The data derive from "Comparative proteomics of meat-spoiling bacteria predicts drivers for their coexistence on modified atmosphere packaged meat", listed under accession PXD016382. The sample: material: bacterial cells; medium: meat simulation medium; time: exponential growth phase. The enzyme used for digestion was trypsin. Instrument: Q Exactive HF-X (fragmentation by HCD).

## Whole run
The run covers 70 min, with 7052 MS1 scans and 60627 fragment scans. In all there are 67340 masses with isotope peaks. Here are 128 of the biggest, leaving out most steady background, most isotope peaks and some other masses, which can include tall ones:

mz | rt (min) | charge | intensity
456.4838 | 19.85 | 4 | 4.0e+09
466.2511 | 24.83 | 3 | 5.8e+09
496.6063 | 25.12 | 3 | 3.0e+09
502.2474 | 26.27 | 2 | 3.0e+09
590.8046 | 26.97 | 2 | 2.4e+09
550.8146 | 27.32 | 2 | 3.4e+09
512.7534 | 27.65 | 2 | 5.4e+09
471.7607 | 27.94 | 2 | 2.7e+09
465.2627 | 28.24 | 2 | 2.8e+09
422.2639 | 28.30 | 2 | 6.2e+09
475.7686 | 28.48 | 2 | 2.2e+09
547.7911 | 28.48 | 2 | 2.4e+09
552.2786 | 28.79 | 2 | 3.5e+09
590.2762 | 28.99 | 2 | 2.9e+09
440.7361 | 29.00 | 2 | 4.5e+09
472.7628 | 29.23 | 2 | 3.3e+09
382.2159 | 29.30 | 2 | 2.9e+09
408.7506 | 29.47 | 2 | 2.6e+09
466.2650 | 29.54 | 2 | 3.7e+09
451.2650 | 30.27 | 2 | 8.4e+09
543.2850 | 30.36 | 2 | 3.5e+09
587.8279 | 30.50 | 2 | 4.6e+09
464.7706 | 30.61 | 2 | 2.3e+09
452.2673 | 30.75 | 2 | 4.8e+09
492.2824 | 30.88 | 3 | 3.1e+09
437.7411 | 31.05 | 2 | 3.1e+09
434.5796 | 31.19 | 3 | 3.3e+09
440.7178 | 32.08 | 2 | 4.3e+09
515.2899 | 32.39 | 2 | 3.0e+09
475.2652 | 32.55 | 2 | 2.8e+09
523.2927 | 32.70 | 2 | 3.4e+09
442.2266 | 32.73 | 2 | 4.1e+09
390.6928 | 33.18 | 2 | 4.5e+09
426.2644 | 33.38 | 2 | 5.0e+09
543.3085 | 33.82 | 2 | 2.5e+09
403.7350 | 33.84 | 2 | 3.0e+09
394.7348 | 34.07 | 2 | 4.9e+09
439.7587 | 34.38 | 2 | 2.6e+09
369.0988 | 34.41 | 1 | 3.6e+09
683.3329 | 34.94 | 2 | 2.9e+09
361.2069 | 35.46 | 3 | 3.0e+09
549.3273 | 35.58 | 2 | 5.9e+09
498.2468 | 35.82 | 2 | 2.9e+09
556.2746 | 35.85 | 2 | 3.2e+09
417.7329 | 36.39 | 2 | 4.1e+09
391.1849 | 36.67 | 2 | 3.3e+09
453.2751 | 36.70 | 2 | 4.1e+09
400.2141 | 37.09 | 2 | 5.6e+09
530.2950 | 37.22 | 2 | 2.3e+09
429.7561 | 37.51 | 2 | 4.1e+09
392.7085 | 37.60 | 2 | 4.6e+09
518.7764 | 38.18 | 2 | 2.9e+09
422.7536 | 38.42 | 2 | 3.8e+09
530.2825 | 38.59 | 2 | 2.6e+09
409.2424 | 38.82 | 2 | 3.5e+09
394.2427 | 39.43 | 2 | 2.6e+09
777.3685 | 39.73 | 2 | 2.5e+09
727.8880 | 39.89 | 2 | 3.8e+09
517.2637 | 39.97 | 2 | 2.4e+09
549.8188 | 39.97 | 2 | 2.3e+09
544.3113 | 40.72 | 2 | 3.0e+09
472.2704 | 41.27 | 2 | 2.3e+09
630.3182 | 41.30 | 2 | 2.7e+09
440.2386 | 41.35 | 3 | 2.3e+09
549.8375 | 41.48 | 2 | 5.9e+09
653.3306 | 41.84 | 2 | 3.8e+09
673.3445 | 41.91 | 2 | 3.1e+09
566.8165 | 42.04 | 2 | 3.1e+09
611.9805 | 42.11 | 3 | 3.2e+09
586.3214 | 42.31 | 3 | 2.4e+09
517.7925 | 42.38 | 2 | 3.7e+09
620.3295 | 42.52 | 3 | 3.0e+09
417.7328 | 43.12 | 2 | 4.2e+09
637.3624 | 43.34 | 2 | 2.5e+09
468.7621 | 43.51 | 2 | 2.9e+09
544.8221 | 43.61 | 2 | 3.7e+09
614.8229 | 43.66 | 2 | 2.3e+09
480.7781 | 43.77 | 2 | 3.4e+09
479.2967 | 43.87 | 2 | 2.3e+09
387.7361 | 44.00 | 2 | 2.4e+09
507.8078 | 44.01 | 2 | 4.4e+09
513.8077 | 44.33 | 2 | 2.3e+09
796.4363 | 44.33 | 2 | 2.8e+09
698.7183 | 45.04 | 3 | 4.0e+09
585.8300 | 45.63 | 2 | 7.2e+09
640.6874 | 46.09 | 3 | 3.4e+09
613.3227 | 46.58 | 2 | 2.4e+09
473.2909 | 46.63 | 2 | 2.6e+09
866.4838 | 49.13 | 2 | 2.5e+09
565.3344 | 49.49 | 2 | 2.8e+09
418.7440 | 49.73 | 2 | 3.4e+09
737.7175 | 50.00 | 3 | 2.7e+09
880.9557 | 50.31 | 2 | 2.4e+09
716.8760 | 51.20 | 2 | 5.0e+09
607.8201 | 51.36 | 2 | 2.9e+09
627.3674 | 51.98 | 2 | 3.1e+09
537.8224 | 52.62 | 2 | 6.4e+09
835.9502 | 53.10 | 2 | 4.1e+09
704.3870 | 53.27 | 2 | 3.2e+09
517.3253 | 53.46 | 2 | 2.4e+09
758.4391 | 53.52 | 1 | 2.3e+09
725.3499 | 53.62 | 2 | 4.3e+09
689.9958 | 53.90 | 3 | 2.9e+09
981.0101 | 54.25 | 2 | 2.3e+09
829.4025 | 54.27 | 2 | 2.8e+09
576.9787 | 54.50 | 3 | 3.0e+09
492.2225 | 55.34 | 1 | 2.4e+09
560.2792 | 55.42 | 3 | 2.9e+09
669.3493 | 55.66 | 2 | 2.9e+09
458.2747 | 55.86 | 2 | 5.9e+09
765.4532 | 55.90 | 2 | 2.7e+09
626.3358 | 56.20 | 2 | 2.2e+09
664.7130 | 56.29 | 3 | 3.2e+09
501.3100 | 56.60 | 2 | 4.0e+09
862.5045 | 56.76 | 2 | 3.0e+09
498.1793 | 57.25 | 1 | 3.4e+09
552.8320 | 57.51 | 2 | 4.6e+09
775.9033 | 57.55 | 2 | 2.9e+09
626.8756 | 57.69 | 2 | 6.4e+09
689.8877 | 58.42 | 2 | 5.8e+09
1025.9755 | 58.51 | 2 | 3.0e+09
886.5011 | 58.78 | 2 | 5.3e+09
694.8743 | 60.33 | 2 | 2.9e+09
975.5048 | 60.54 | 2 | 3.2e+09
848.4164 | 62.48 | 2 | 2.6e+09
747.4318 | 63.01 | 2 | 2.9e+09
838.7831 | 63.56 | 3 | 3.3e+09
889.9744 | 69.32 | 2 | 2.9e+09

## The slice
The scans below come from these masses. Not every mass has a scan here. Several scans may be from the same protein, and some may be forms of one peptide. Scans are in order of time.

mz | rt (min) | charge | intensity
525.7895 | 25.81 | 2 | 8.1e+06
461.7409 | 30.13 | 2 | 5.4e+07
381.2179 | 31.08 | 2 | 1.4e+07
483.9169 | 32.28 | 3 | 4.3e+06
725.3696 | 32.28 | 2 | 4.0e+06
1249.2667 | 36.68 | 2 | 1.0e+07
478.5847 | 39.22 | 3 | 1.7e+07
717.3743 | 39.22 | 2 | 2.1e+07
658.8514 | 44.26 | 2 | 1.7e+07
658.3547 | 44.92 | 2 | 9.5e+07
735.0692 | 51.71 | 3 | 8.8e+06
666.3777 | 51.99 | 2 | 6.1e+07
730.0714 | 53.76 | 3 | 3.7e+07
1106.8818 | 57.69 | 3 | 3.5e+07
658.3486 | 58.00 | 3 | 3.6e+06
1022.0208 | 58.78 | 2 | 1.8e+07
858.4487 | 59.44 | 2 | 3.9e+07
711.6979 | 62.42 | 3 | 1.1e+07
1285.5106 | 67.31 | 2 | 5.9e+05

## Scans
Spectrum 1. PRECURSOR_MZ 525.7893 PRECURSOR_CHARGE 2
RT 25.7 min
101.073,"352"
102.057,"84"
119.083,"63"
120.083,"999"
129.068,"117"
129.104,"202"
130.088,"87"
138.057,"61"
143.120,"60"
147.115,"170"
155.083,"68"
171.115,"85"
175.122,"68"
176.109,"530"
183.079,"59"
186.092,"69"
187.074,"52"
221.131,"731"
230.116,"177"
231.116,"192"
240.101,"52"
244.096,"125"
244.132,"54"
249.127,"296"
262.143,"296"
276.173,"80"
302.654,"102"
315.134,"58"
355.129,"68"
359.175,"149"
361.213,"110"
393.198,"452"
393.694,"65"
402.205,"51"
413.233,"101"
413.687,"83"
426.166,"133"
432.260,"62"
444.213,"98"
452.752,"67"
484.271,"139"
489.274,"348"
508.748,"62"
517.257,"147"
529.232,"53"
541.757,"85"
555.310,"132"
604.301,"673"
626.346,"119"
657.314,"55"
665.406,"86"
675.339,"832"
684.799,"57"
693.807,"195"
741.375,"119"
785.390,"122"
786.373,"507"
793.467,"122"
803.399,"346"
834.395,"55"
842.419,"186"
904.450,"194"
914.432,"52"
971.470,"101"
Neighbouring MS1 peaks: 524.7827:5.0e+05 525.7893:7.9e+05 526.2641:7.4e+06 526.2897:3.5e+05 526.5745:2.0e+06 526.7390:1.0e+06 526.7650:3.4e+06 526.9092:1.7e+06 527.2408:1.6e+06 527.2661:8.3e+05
Suggested sequence: AGEGATAAFKK
Conf.: firm, 99%
Protein: Chromosomal replication initiator protein DnaA (dnaA, A0AB35FZ27)
Fragment matches:
mz,ion
147.115,y1
665.406,y6
793.467,y8
129.068,b2
315.134,b4
129.104,y1-H2O
130.088,y1-NH3
452.752,y9-H2O²⁺
240.101,b3-H2O
101.073,a2
230.116,a3
244.096,internal-GEG
244.132,internal-ATA
102.057,imm(E)
120.083,imm(F)
Further peaks fit a co-eluting peptide: FTQADGAVDK [z=2] - b2 249.127, y2 262.143, y3 361.213, y5 489.274, y6 604.301, y7 675.339, y8 803.399, y9 904.450

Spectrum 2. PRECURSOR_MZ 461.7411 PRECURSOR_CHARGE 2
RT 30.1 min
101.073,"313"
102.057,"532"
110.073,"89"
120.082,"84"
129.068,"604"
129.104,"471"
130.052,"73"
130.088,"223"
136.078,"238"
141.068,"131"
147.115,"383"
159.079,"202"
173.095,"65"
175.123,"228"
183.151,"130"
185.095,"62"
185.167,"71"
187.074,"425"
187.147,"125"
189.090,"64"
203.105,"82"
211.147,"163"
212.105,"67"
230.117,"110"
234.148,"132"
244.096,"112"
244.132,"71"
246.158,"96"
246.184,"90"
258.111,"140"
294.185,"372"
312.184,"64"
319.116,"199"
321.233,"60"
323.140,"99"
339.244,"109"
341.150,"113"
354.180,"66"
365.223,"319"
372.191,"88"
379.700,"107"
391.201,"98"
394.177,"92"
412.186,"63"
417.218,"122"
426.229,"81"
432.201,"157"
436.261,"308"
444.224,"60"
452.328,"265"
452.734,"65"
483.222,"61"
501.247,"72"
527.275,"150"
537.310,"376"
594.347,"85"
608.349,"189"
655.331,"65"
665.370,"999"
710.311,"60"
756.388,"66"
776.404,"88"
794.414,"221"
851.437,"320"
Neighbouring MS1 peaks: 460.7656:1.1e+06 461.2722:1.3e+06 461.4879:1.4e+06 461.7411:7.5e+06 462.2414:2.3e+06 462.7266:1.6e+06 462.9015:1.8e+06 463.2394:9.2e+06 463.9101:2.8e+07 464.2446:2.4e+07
Against scan 1, this peptide measures about 128.10 Da lighter. Shared peaks include that scan's b2 and y1. Shifted by that mass: scan 1's y6 to 537.310 (y5 here), y8 to 665.370 (y7 here).
Suggested sequence: AGEGATAAFK
Conf.: firm, 99%
Protein: Chromosomal replication initiator protein DnaA (dnaA, A0AB35FZ27)
Fragment matches:
mz,ion
147.115,y1
294.185,y2
365.223,y3
436.261,y4
537.310,y5
608.349,y6
665.370,y7
794.414,y8
851.437,y9
129.068,b2
258.111,b3
129.104,y1-H2O
130.088,y1-NH3
776.404,y8-H2O
417.218,y9-H2O²⁺
101.073,a2
230.117,a3
452.734,p-H2O²⁺
159.079,internal-GE-CO
173.095,internal-AT
187.074,internal-GE
244.096,internal-GEG
244.132,internal-ATA
391.201,internal-TAAF
102.057,imm(E)
120.082,imm(F)

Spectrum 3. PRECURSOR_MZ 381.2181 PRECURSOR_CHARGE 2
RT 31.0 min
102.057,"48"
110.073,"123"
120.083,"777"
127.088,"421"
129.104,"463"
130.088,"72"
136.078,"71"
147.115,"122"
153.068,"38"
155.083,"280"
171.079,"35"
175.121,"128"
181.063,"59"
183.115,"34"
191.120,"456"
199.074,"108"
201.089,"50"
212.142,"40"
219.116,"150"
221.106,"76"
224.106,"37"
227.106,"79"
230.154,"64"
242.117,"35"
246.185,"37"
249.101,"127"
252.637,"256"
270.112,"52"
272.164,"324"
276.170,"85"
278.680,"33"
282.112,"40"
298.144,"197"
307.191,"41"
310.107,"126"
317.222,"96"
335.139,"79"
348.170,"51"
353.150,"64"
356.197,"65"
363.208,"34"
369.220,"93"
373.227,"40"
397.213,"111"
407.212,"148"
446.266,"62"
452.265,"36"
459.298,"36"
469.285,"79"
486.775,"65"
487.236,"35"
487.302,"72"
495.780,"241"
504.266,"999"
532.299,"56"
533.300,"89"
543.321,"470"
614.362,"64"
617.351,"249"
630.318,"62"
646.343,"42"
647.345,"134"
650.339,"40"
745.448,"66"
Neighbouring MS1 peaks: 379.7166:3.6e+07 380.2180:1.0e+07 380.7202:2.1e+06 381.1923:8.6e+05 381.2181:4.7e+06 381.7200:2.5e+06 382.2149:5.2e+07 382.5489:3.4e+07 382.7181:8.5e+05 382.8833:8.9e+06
Suggested sequence: FAPEAVK
Conf.: firm, 99%
Protein: Aspartate-semialdehyde dehydrogenase (asd, A0ABS7V1W4)
Fragment matches:
mz,ion
147.115,y1
246.185,y2
317.222,y3
446.266,y4
543.321,y5
272.164,y5²⁺
614.362,y6
219.116,b2
129.104,y1-H2O
130.088,y1-NH3
191.120,a2
298.144,internal-APE
397.213,internal-PEAV
102.057,imm(E)
120.083,imm(F)
Further peaks fit a co-eluting peptide: GPSGTKLPMTR [z=3] - b2 155.083, y1 175.121, b3 242.117, y2 276.170, y3 407.212, y4 504.266, y5 617.351, y6 745.448

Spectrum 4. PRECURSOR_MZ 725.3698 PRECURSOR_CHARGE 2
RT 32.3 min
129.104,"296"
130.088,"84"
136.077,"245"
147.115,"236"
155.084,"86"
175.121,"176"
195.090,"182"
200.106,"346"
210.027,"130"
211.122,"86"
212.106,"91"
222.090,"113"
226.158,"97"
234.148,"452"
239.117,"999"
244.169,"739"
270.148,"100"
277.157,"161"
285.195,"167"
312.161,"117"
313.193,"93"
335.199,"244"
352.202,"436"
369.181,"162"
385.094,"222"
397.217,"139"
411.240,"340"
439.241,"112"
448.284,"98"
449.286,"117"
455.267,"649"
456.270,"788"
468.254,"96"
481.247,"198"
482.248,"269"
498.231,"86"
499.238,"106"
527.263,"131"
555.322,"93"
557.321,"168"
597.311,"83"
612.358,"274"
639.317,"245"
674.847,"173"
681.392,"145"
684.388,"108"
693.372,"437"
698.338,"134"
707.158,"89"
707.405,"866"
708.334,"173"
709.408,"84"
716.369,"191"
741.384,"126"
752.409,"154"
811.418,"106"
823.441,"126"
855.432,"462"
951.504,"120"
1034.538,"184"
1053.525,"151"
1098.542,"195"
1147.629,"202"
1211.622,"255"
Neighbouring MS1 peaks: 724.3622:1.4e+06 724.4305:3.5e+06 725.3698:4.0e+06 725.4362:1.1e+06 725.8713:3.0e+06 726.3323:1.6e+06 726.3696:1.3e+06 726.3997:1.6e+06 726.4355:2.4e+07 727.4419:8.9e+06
Suggested sequence: THLM[+15.9949]QAIGNAYSK
Conf.: firm, 99%
Protein: Chromosomal replication initiator protein DnaA (dnaA, A0AB35FZ27)
Fragment matches:
mz,ion
147.115,y1
234.148,y2
397.217,y3
468.254,y4
639.317,y6
752.409,y7
823.441,y8
951.504,y9
1098.542,y10
1211.622,y11
674.847,y12²⁺
239.117,b2
352.202,b3
499.238,b4
698.338,b6
811.418,b7
1053.525,b10
527.263,b10²⁺
129.104,y1-H2O
130.088,y1-NH3
1034.538,y10-CH4SO
1147.629,y11-CH4SO
597.311,y11-H2O²⁺
211.122,a2
693.372,p-CH4SO²⁺
716.369,p-H2O²⁺
313.193,internal-QAI
136.077,imm(Y)

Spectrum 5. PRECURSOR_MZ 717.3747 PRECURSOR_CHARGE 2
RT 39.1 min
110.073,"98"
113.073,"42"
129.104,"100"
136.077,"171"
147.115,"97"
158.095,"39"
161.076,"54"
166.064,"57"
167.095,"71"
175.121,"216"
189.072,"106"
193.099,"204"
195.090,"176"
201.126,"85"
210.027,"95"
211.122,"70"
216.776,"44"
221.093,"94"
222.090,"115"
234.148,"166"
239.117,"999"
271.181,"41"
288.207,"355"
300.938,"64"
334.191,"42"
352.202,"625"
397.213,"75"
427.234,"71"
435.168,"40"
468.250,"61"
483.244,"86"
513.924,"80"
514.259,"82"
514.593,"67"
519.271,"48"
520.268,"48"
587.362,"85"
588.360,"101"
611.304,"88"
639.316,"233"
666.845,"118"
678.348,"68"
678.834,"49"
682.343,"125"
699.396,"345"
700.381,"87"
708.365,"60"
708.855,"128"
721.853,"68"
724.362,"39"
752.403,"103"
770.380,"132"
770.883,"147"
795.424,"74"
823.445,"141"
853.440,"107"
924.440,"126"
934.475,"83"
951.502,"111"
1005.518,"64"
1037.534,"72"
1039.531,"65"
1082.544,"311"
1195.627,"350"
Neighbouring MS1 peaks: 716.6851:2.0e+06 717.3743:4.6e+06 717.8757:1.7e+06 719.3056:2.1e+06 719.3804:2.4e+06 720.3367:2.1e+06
Relative to scan 4, the neutral mass is about 15.99 Da lighter. Recurring here: scan 4's y1, y2, y3, y4, y6, y7, y8 and y9. Shifted by that mass, divided by the ion's charge: that scan's b4 to 483.244, b6 to 682.343, b7 to 795.424, b10 to 1037.534, b10²⁺ to 519.271.
Suggested sequence: THLMQAIGNAYSK
Conf.: firm, 99%
Protein: Chromosomal replication initiator protein DnaA (dnaA, A0AB35FZ27)
Fragment matches:
mz,ion
147.115,y1
234.148,y2
397.213,y3
468.250,y4
639.316,y6
752.403,y7
823.445,y8
951.502,y9
1082.544,y10
1195.627,y11
666.845,y12²⁺
239.117,b2
352.202,b3
483.244,b4
611.304,b5
682.343,b6
795.424,b7
1037.534,b10
519.271,b10²⁺
129.104,y1-H2O
934.475,y9-NH3
334.191,b3-H2O
211.122,a2
708.365,p-H2O²⁺
708.855,p-NH3²⁺
110.073,imm(H)
136.077,imm(Y)

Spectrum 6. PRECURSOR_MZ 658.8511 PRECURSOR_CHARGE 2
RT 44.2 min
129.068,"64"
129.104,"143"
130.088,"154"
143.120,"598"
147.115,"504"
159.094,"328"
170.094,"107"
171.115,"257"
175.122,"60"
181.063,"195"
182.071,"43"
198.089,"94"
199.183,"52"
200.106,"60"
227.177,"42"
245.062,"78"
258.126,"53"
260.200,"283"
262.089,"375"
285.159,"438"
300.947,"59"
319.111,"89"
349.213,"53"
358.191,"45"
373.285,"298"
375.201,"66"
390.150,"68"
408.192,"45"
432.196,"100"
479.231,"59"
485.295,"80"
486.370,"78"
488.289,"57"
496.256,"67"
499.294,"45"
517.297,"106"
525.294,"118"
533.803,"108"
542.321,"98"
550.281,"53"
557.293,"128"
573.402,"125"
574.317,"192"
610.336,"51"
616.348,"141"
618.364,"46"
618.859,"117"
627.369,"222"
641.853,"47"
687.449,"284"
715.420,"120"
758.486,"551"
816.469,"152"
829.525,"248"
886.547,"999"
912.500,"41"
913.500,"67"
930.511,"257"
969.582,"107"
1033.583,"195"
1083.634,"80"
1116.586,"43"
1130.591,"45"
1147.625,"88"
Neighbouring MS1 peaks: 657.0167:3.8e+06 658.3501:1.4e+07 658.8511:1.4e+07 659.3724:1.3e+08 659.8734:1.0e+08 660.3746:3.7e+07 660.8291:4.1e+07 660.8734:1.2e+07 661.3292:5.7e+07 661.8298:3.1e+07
Suggested sequence: GAAWNTVQIAER isolated at M+1
Conf.: good, 90%
Protein: Aspartate-semialdehyde dehydrogenase (asd, A0ABS7V1W4)
Fragment matches:
mz,ion
175.122,y1
375.201,y3
488.289,y4
616.348,y5
715.420,y6
816.469,y7
930.511,y8
1116.586,y9
129.068,b2
200.106,b3
912.500,y8-H2O
159.094,imm(W)
913.500,y8-H2O M+1

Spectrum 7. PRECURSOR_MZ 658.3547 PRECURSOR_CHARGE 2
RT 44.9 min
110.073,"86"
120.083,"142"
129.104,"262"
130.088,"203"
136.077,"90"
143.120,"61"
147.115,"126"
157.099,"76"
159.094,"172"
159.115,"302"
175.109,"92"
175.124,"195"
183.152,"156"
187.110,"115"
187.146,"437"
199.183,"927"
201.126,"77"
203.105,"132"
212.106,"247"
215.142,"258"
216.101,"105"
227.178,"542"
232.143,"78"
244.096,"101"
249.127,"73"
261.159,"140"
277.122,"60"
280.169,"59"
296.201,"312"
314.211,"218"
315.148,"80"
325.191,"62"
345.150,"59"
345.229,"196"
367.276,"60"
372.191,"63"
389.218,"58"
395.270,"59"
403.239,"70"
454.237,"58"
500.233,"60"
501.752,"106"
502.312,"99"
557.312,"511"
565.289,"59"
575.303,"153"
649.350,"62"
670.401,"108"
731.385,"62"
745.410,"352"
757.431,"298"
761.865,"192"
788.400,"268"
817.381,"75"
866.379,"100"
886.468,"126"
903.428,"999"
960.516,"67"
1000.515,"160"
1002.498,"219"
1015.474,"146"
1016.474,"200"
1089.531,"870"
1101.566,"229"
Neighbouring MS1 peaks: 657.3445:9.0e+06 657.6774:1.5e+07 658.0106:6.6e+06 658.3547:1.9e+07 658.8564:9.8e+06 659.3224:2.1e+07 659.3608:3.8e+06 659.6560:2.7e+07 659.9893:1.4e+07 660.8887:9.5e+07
Suggested sequence: TLTNESLPDIGR
Conf.: firm, 99%
Protein: Chromosomal replication initiator protein DnaA (dnaA, A0AB35FZ27)
Fragment matches:
mz,ion
175.124,y1
232.143,y2
345.229,y3
557.312,y5
670.401,y6
757.431,y7
886.468,y8
1000.515,y9
1101.566,y10
215.142,b2
187.146,a2
649.350,p-H2O²⁺
Further peaks fit a co-eluting peptide: TTGYVHGANNPIGIWQNK [z=3] - y1 147.115, b2 203.105, y2 261.159, y3 389.218, y4 575.303, y6 745.410, b10 1015.474

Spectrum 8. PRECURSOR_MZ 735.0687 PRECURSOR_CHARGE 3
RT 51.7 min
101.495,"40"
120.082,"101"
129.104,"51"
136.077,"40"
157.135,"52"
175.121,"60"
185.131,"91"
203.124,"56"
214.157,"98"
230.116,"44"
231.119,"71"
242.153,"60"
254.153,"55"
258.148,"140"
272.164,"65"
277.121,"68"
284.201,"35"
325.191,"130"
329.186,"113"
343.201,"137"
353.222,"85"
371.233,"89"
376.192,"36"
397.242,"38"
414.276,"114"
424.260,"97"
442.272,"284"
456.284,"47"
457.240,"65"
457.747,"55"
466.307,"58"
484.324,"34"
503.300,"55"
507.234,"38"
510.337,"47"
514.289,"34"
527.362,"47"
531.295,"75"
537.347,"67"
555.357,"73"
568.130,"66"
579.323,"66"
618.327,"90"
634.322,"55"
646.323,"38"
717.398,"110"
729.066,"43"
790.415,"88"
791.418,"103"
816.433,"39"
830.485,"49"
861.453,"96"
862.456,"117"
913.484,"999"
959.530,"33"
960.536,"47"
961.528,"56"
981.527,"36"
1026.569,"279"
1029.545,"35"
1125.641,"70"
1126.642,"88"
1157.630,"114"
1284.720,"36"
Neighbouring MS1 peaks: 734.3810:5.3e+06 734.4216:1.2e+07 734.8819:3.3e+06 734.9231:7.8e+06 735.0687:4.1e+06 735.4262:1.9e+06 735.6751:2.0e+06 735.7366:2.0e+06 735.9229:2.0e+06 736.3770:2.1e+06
Suggested sequence: QIIM[+15.9949]TSDKLPTEIVDLQSR
Conf.: good, 90%
Protein: Chromosomal replication initiator protein DnaA (dnaA, A0AB35FZ27)
Fragment matches:
mz,ion
175.121,y1
503.300,y4
618.327,y5
717.398,y6
830.485,y7
959.530,y8
1157.630,y10
579.323,y10²⁺
981.527,y17²⁺
242.153,b2
1029.545,b9-NH3
214.157,a2
729.066,p-H2O³⁺
Further peaks fit a co-eluting peptide: LASAVLPAVDNLER [z=2] - b2 185.131, b3 272.164, b4 343.201, b5 442.272, y4 531.295, b6 555.357, y5 646.323, y7 816.433, y8 913.484, y9 1026.569, y10 1125.641

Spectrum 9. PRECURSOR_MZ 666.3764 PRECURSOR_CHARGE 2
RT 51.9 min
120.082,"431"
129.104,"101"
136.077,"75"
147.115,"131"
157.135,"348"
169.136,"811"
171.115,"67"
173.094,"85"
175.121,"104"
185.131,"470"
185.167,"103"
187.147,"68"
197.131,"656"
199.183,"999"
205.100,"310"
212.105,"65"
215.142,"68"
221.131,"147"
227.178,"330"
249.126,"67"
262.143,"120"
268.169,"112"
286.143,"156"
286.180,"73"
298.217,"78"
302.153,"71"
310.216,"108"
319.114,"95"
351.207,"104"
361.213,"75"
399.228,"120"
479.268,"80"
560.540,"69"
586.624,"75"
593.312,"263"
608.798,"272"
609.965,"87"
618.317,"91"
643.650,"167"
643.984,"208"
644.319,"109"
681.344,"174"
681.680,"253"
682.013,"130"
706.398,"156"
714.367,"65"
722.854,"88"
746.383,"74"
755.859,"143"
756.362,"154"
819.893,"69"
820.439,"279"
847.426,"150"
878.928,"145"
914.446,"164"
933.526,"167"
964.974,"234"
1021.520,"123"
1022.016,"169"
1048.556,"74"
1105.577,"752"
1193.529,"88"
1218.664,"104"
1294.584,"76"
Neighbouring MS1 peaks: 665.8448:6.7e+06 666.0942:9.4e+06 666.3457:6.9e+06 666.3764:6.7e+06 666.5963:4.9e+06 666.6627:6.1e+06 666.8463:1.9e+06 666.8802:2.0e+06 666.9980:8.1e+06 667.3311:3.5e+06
Suggested sequence: ILGDLNINQGFK
Conf.: firm, 99%
Protein: Chromosomal replication initiator protein DnaA (dnaA, A0AB35FZ27)
Fragment matches:
mz,ion
147.115,y1
351.207,y3
479.268,y4
593.312,y5
706.398,y6
820.439,y7
933.526,y8
1048.556,y9
1105.577,y10
1218.664,y11
227.178,b2
399.228,b4
129.104,y1-H2O
199.183,a2
286.143,internal-LGD
120.082,imm(F)

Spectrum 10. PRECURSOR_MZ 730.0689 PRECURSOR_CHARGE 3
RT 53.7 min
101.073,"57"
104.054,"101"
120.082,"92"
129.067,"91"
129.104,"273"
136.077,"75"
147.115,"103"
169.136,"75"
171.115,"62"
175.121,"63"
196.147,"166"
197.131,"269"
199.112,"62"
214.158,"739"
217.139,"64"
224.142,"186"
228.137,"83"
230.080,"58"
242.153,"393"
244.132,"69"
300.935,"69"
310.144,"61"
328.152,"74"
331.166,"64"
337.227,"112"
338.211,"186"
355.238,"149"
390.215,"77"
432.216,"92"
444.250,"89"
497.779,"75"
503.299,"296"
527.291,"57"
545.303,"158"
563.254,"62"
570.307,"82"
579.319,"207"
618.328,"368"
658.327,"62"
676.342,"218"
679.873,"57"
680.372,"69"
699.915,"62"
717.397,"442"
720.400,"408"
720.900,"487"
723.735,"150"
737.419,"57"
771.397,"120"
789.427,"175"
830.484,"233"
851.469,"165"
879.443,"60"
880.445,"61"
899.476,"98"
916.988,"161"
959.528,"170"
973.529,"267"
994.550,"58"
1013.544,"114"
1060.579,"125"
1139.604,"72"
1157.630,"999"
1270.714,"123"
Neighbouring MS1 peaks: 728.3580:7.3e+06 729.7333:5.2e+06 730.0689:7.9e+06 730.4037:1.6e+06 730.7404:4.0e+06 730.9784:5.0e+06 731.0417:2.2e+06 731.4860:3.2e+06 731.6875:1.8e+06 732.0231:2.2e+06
Suggested sequence: QIIMTSDKLPTEIVDLQSR isolated at M+1
Conf.: firm, 99%
Protein: Chromosomal replication initiator protein DnaA (dnaA, A0AB35FZ27)
Fragment matches:
mz,ion
175.121,y1
390.215,y3
503.299,y4
618.328,y5
717.397,y6
830.484,y7
959.528,y8
1060.579,y9
1157.630,y10
579.319,y10²⁺
1270.714,y11
699.915,y12²⁺
851.469,y15²⁺
916.988,y16²⁺
973.529,y17²⁺
242.153,b2
355.238,b3
224.142,b2-H2O
337.227,b3-H2O
338.211,b3-NH3
570.307,b5-NH3
899.476,b8-H2O
1013.544,b9-NH3
101.073,a1
214.158,a2
723.735,p-H2O³⁺
171.115,internal-PT-CO
199.112,internal-PT
244.132,internal-DK
310.144,internal-PTE-H2O
328.152,internal-PTE
331.166,internal-SDK
432.216,internal-TSDK
444.250,internal-SDKL
104.054,imm(M)

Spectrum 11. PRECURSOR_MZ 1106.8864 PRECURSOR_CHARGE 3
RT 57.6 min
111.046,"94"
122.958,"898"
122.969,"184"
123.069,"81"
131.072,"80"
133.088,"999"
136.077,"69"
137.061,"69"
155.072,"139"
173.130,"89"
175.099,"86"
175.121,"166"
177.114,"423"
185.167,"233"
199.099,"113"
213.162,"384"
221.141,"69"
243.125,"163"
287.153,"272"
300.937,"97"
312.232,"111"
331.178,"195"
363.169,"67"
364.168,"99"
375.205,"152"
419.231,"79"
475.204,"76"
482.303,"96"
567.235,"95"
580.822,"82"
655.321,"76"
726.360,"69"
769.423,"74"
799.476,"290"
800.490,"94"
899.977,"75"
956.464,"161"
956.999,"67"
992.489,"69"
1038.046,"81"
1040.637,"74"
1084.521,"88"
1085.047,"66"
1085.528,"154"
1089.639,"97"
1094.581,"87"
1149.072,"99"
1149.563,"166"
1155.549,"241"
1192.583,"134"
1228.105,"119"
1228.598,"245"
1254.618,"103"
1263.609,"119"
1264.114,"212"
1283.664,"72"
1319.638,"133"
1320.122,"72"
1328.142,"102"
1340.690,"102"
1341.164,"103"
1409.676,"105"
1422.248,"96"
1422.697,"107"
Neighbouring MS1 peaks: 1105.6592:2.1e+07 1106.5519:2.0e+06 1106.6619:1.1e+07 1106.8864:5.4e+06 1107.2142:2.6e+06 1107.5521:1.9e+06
Suggested sequence: VIVSTYQAASGAGQ[+0.9840]TAWEELVAQTEAHNAGEK isolated at M+1
Conf.: tentative, 40%
Close rivals: VIVSTYQ[+0.9840]AASGAGQTAWEELVAQTEAHNAGEK isolated at M+1, speculative, 35%; VIVSTYQAASGAGQTAWEELVAQTEAHNAGEK isolated at M+2, speculative, 15%
Protein: Aspartate-semialdehyde dehydrogenase (asd, A0ABS7V1W4)
Fragment matches, taking the likeliest candidate:
mz,ion
655.321,y6
726.360,y7
956.464,y9
1084.521,y10
1155.549,y11
1254.618,y12
992.489,y18²⁺
1085.528,y20²⁺
1149.563,y22²⁺
1228.598,y24²⁺
1264.114,y25²⁺
1328.142,y26²⁺
1409.676,y27²⁺
213.162,b2
312.232,b3
1319.638,y26-NH3²⁺
482.303,b5-H2O
185.167,a2
363.169,internal-YQA
136.077,imm(Y)

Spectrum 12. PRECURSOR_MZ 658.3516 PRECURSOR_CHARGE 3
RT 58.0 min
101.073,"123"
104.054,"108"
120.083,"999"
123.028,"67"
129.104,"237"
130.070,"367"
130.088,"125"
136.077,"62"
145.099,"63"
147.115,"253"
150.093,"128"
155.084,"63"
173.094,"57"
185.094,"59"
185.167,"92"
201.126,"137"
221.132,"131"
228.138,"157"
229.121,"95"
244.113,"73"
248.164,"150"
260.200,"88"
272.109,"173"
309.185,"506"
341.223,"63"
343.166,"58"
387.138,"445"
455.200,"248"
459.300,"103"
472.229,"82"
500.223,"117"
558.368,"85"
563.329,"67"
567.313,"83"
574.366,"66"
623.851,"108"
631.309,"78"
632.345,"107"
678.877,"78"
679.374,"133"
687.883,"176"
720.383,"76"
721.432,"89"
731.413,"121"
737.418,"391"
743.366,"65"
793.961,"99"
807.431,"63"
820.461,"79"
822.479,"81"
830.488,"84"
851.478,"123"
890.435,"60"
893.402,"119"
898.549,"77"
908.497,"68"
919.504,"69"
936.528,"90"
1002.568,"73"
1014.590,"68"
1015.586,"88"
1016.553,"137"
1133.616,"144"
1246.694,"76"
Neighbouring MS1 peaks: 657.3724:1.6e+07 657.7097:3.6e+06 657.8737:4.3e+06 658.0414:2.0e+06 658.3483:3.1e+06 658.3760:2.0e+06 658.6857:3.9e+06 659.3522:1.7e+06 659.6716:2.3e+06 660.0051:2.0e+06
Suggested sequence: EKVQEEFFNTFNVLTK
Conf.: good, 90%
Protein: Chromosomal replication initiator protein DnaA (dnaA, A0AB35FZ27)
Fragment matches:
mz,ion
147.115,y1
248.164,y2
574.366,y5
721.432,y6
822.479,y7
936.528,y8
743.366,b6
890.435,b7
129.104,y1-H2O
130.088,y1-NH3
919.504,y8-NH3
101.073,imm(Q)
120.083,imm(F)

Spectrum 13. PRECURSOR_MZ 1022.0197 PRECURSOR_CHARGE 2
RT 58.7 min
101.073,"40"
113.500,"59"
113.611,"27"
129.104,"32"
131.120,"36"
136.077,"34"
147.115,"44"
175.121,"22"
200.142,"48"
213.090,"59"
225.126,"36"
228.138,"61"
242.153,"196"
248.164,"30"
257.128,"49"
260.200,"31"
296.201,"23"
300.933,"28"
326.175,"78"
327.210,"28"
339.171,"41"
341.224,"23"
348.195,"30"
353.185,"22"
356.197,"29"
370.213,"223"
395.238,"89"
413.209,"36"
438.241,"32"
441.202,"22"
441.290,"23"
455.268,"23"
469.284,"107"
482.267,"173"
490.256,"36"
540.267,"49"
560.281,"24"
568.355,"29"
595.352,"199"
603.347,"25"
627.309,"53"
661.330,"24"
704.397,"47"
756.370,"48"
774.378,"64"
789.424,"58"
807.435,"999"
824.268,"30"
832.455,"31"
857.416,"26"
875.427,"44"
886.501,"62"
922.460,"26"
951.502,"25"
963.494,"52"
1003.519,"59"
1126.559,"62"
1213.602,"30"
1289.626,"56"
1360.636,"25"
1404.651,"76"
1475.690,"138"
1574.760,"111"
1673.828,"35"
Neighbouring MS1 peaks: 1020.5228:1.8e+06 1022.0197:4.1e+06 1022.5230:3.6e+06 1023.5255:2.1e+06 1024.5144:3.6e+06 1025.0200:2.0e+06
Suggested sequence: IQQVVADYYMQTIDDLK
Conf.: firm, 99%
Protein: Chromosomal replication initiator protein DnaA (dnaA, A0AB35FZ27)
Fragment matches:
mz,ion
147.115,y1
260.200,y2
490.256,y4
603.347,y5
704.397,y6
832.455,y7
963.494,y8
1126.559,y9
1289.626,y10
1404.651,y11
1475.690,y12
1574.760,y13
1673.828,y14
242.153,b2
370.213,b3
469.284,b4
568.355,b5
129.104,y1-H2O
225.126,b2-NH3
353.185,b3-NH3
441.290,a4
356.197,internal-QQV
455.268,internal-QQVV
101.073,imm(Q)
136.077,imm(Y)

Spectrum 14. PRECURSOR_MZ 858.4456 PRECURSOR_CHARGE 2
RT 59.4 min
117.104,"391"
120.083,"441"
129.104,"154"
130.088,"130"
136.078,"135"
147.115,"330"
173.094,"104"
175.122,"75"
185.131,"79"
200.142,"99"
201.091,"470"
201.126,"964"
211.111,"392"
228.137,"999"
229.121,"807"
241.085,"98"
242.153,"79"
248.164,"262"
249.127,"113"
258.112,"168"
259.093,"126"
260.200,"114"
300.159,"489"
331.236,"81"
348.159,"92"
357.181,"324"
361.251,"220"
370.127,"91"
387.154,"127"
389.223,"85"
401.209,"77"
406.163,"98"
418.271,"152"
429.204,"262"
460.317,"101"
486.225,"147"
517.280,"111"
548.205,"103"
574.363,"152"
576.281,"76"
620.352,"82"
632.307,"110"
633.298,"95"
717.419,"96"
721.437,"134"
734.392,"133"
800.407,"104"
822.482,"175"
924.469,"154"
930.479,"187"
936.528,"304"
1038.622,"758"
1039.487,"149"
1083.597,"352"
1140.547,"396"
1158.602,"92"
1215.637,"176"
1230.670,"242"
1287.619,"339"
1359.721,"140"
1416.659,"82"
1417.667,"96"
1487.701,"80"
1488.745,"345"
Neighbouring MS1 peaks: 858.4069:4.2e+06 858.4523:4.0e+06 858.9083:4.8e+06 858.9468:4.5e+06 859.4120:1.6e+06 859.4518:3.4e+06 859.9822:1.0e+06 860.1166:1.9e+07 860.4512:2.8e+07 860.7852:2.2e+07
Relative to scan 12, the neutral mass is about 257.16 Da lighter. The peaks in common include scan 12's y1, y2, y5, y6, y7 and y8.
Suggested sequence: VQEEFFNTFNVLTK
Conf.: firm, 99%
Protein: Chromosomal replication initiator protein DnaA (dnaA, A0AB35FZ27)
Fragment matches:
mz,ion
147.115,y1
248.164,y2
361.251,y3
460.317,y4
574.363,y5
721.437,y6
822.482,y7
936.528,y8
1083.597,y9
1230.670,y10
1359.721,y11
1488.745,y12
228.137,b2
357.181,b3
486.225,b4
633.298,b5
129.104,y1-H2O
130.088,y1-NH3
211.111,b2-NH3
200.142,a2
387.154,internal-QEE
406.163,internal-EEF
120.083,imm(F)

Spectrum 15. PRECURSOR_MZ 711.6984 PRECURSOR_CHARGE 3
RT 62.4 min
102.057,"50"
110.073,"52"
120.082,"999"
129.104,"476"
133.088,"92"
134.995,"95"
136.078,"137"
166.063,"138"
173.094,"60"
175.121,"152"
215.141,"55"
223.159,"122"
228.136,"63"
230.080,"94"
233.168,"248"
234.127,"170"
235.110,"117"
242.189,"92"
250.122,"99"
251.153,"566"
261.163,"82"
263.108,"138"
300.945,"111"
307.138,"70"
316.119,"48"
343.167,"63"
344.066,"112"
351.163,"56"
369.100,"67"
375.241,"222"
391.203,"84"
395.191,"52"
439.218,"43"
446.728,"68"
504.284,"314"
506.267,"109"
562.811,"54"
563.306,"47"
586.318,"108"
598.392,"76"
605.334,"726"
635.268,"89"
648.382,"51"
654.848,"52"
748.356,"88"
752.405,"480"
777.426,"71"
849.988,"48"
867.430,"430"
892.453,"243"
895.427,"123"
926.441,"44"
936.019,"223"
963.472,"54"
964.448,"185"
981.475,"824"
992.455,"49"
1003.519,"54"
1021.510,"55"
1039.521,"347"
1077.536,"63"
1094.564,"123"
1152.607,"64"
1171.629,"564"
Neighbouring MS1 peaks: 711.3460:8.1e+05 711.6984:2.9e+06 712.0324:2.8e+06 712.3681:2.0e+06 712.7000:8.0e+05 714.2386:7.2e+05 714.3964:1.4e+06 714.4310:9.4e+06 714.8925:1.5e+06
Suggested sequence: IKYATAEDFLNDFTESLR
Conf.: firm, 98%
Protein: Chromosomal replication initiator protein DnaA (dnaA, A0AB35FZ27)
Fragment matches:
mz,ion
175.121,y1
375.241,y3
504.284,y4
605.334,y5
752.405,y6
867.430,y7
981.475,y8
1094.564,y9
242.189,b2
648.382,b6
777.426,b7
892.453,b8
446.728,b8²⁺
1039.521,b9
1152.607,b10
963.472,y8-H2O
964.448,y8-NH3
1077.536,y9-NH3
1021.510,b9-H2O
173.094,internal-AT
228.136,internal-LN
230.080,internal-ND
233.168,internal-FL-CO
235.110,internal-YA
261.163,internal-FL
263.108,internal-DF
316.119,internal-AED
343.167,internal-LND
102.057,imm(E)
120.082,imm(F)
136.078,imm(Y)

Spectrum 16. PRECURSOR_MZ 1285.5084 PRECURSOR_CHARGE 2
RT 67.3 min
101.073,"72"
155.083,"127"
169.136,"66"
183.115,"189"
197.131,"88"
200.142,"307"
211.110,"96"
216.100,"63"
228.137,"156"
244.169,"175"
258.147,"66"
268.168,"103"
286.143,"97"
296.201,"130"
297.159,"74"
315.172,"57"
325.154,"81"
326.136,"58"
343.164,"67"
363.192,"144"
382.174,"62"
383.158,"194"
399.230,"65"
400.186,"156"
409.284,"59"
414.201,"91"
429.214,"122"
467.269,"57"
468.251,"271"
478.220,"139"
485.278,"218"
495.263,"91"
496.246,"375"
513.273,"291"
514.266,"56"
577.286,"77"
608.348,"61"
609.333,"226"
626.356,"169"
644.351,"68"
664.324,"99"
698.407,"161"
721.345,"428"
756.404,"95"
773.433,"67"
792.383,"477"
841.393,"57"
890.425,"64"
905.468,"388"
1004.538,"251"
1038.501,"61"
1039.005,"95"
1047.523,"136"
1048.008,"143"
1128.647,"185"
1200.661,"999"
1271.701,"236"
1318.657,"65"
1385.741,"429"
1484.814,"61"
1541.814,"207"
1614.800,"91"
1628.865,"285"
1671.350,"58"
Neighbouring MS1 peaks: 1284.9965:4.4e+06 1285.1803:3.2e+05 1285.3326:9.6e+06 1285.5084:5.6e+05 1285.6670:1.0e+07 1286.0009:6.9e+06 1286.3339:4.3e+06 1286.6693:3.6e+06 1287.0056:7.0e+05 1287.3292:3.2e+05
Suggested sequence: no confident match

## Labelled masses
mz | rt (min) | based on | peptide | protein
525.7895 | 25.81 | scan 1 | AGEGATAAFKK | dnaA
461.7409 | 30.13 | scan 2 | AGEGATAAFK | dnaA
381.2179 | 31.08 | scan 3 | FAPEAVK | asd
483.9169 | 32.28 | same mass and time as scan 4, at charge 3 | THLM[+15.9949]QAIGNAYSK | dnaA
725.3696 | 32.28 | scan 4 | THLM[+15.9949]QAIGNAYSK | dnaA
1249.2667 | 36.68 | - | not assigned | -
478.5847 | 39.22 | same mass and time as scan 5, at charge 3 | THLMQAIGNAYSK | dnaA
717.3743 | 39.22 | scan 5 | THLMQAIGNAYSK | dnaA
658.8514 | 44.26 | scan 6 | GAAWNTVQIAER isolated at M+1 | asd
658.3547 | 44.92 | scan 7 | TLTNESLPDIGR | dnaA
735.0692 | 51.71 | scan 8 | QIIM[+15.9949]TSDKLPTEIVDLQSR | dnaA
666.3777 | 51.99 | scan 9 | ILGDLNINQGFK | dnaA
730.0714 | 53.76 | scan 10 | QIIMTSDKLPTEIVDLQSR isolated at M+1 | dnaA
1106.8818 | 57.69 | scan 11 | VIVSTYQAASGAGQ[+0.9840]TAWEELVAQTEAHNAGEK isolated at M+1 (uncertain) | asd
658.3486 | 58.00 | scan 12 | EKVQEEFFNTFNVLTK | dnaA
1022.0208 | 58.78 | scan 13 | IQQVVADYYMQTIDDLK | dnaA
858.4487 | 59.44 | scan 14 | VQEEFFNTFNVLTK | dnaA
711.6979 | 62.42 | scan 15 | IKYATAEDFLNDFTESLR | dnaA
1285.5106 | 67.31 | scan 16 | not assigned | -

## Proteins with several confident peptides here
- Scans 1, 2, 4, 5, 7, 8, 9, 10, 12, 13, 14 and 15: 10 peptides of Chromosomal replication initiator protein DnaA (dnaA, A0AB35FZ27). These scans cover residues 156-168, 175-203, 223-238, 242-260, 341-352, 358-374 and 395-406 of its 448 residues.
- Scans 3, 6 and 11: 3 peptides of Aspartate-semialdehyde dehydrogenase (asd, A0ABS7V1W4). These scans cover residues 83-89, 152-183 and 334-345 of its 364 residues.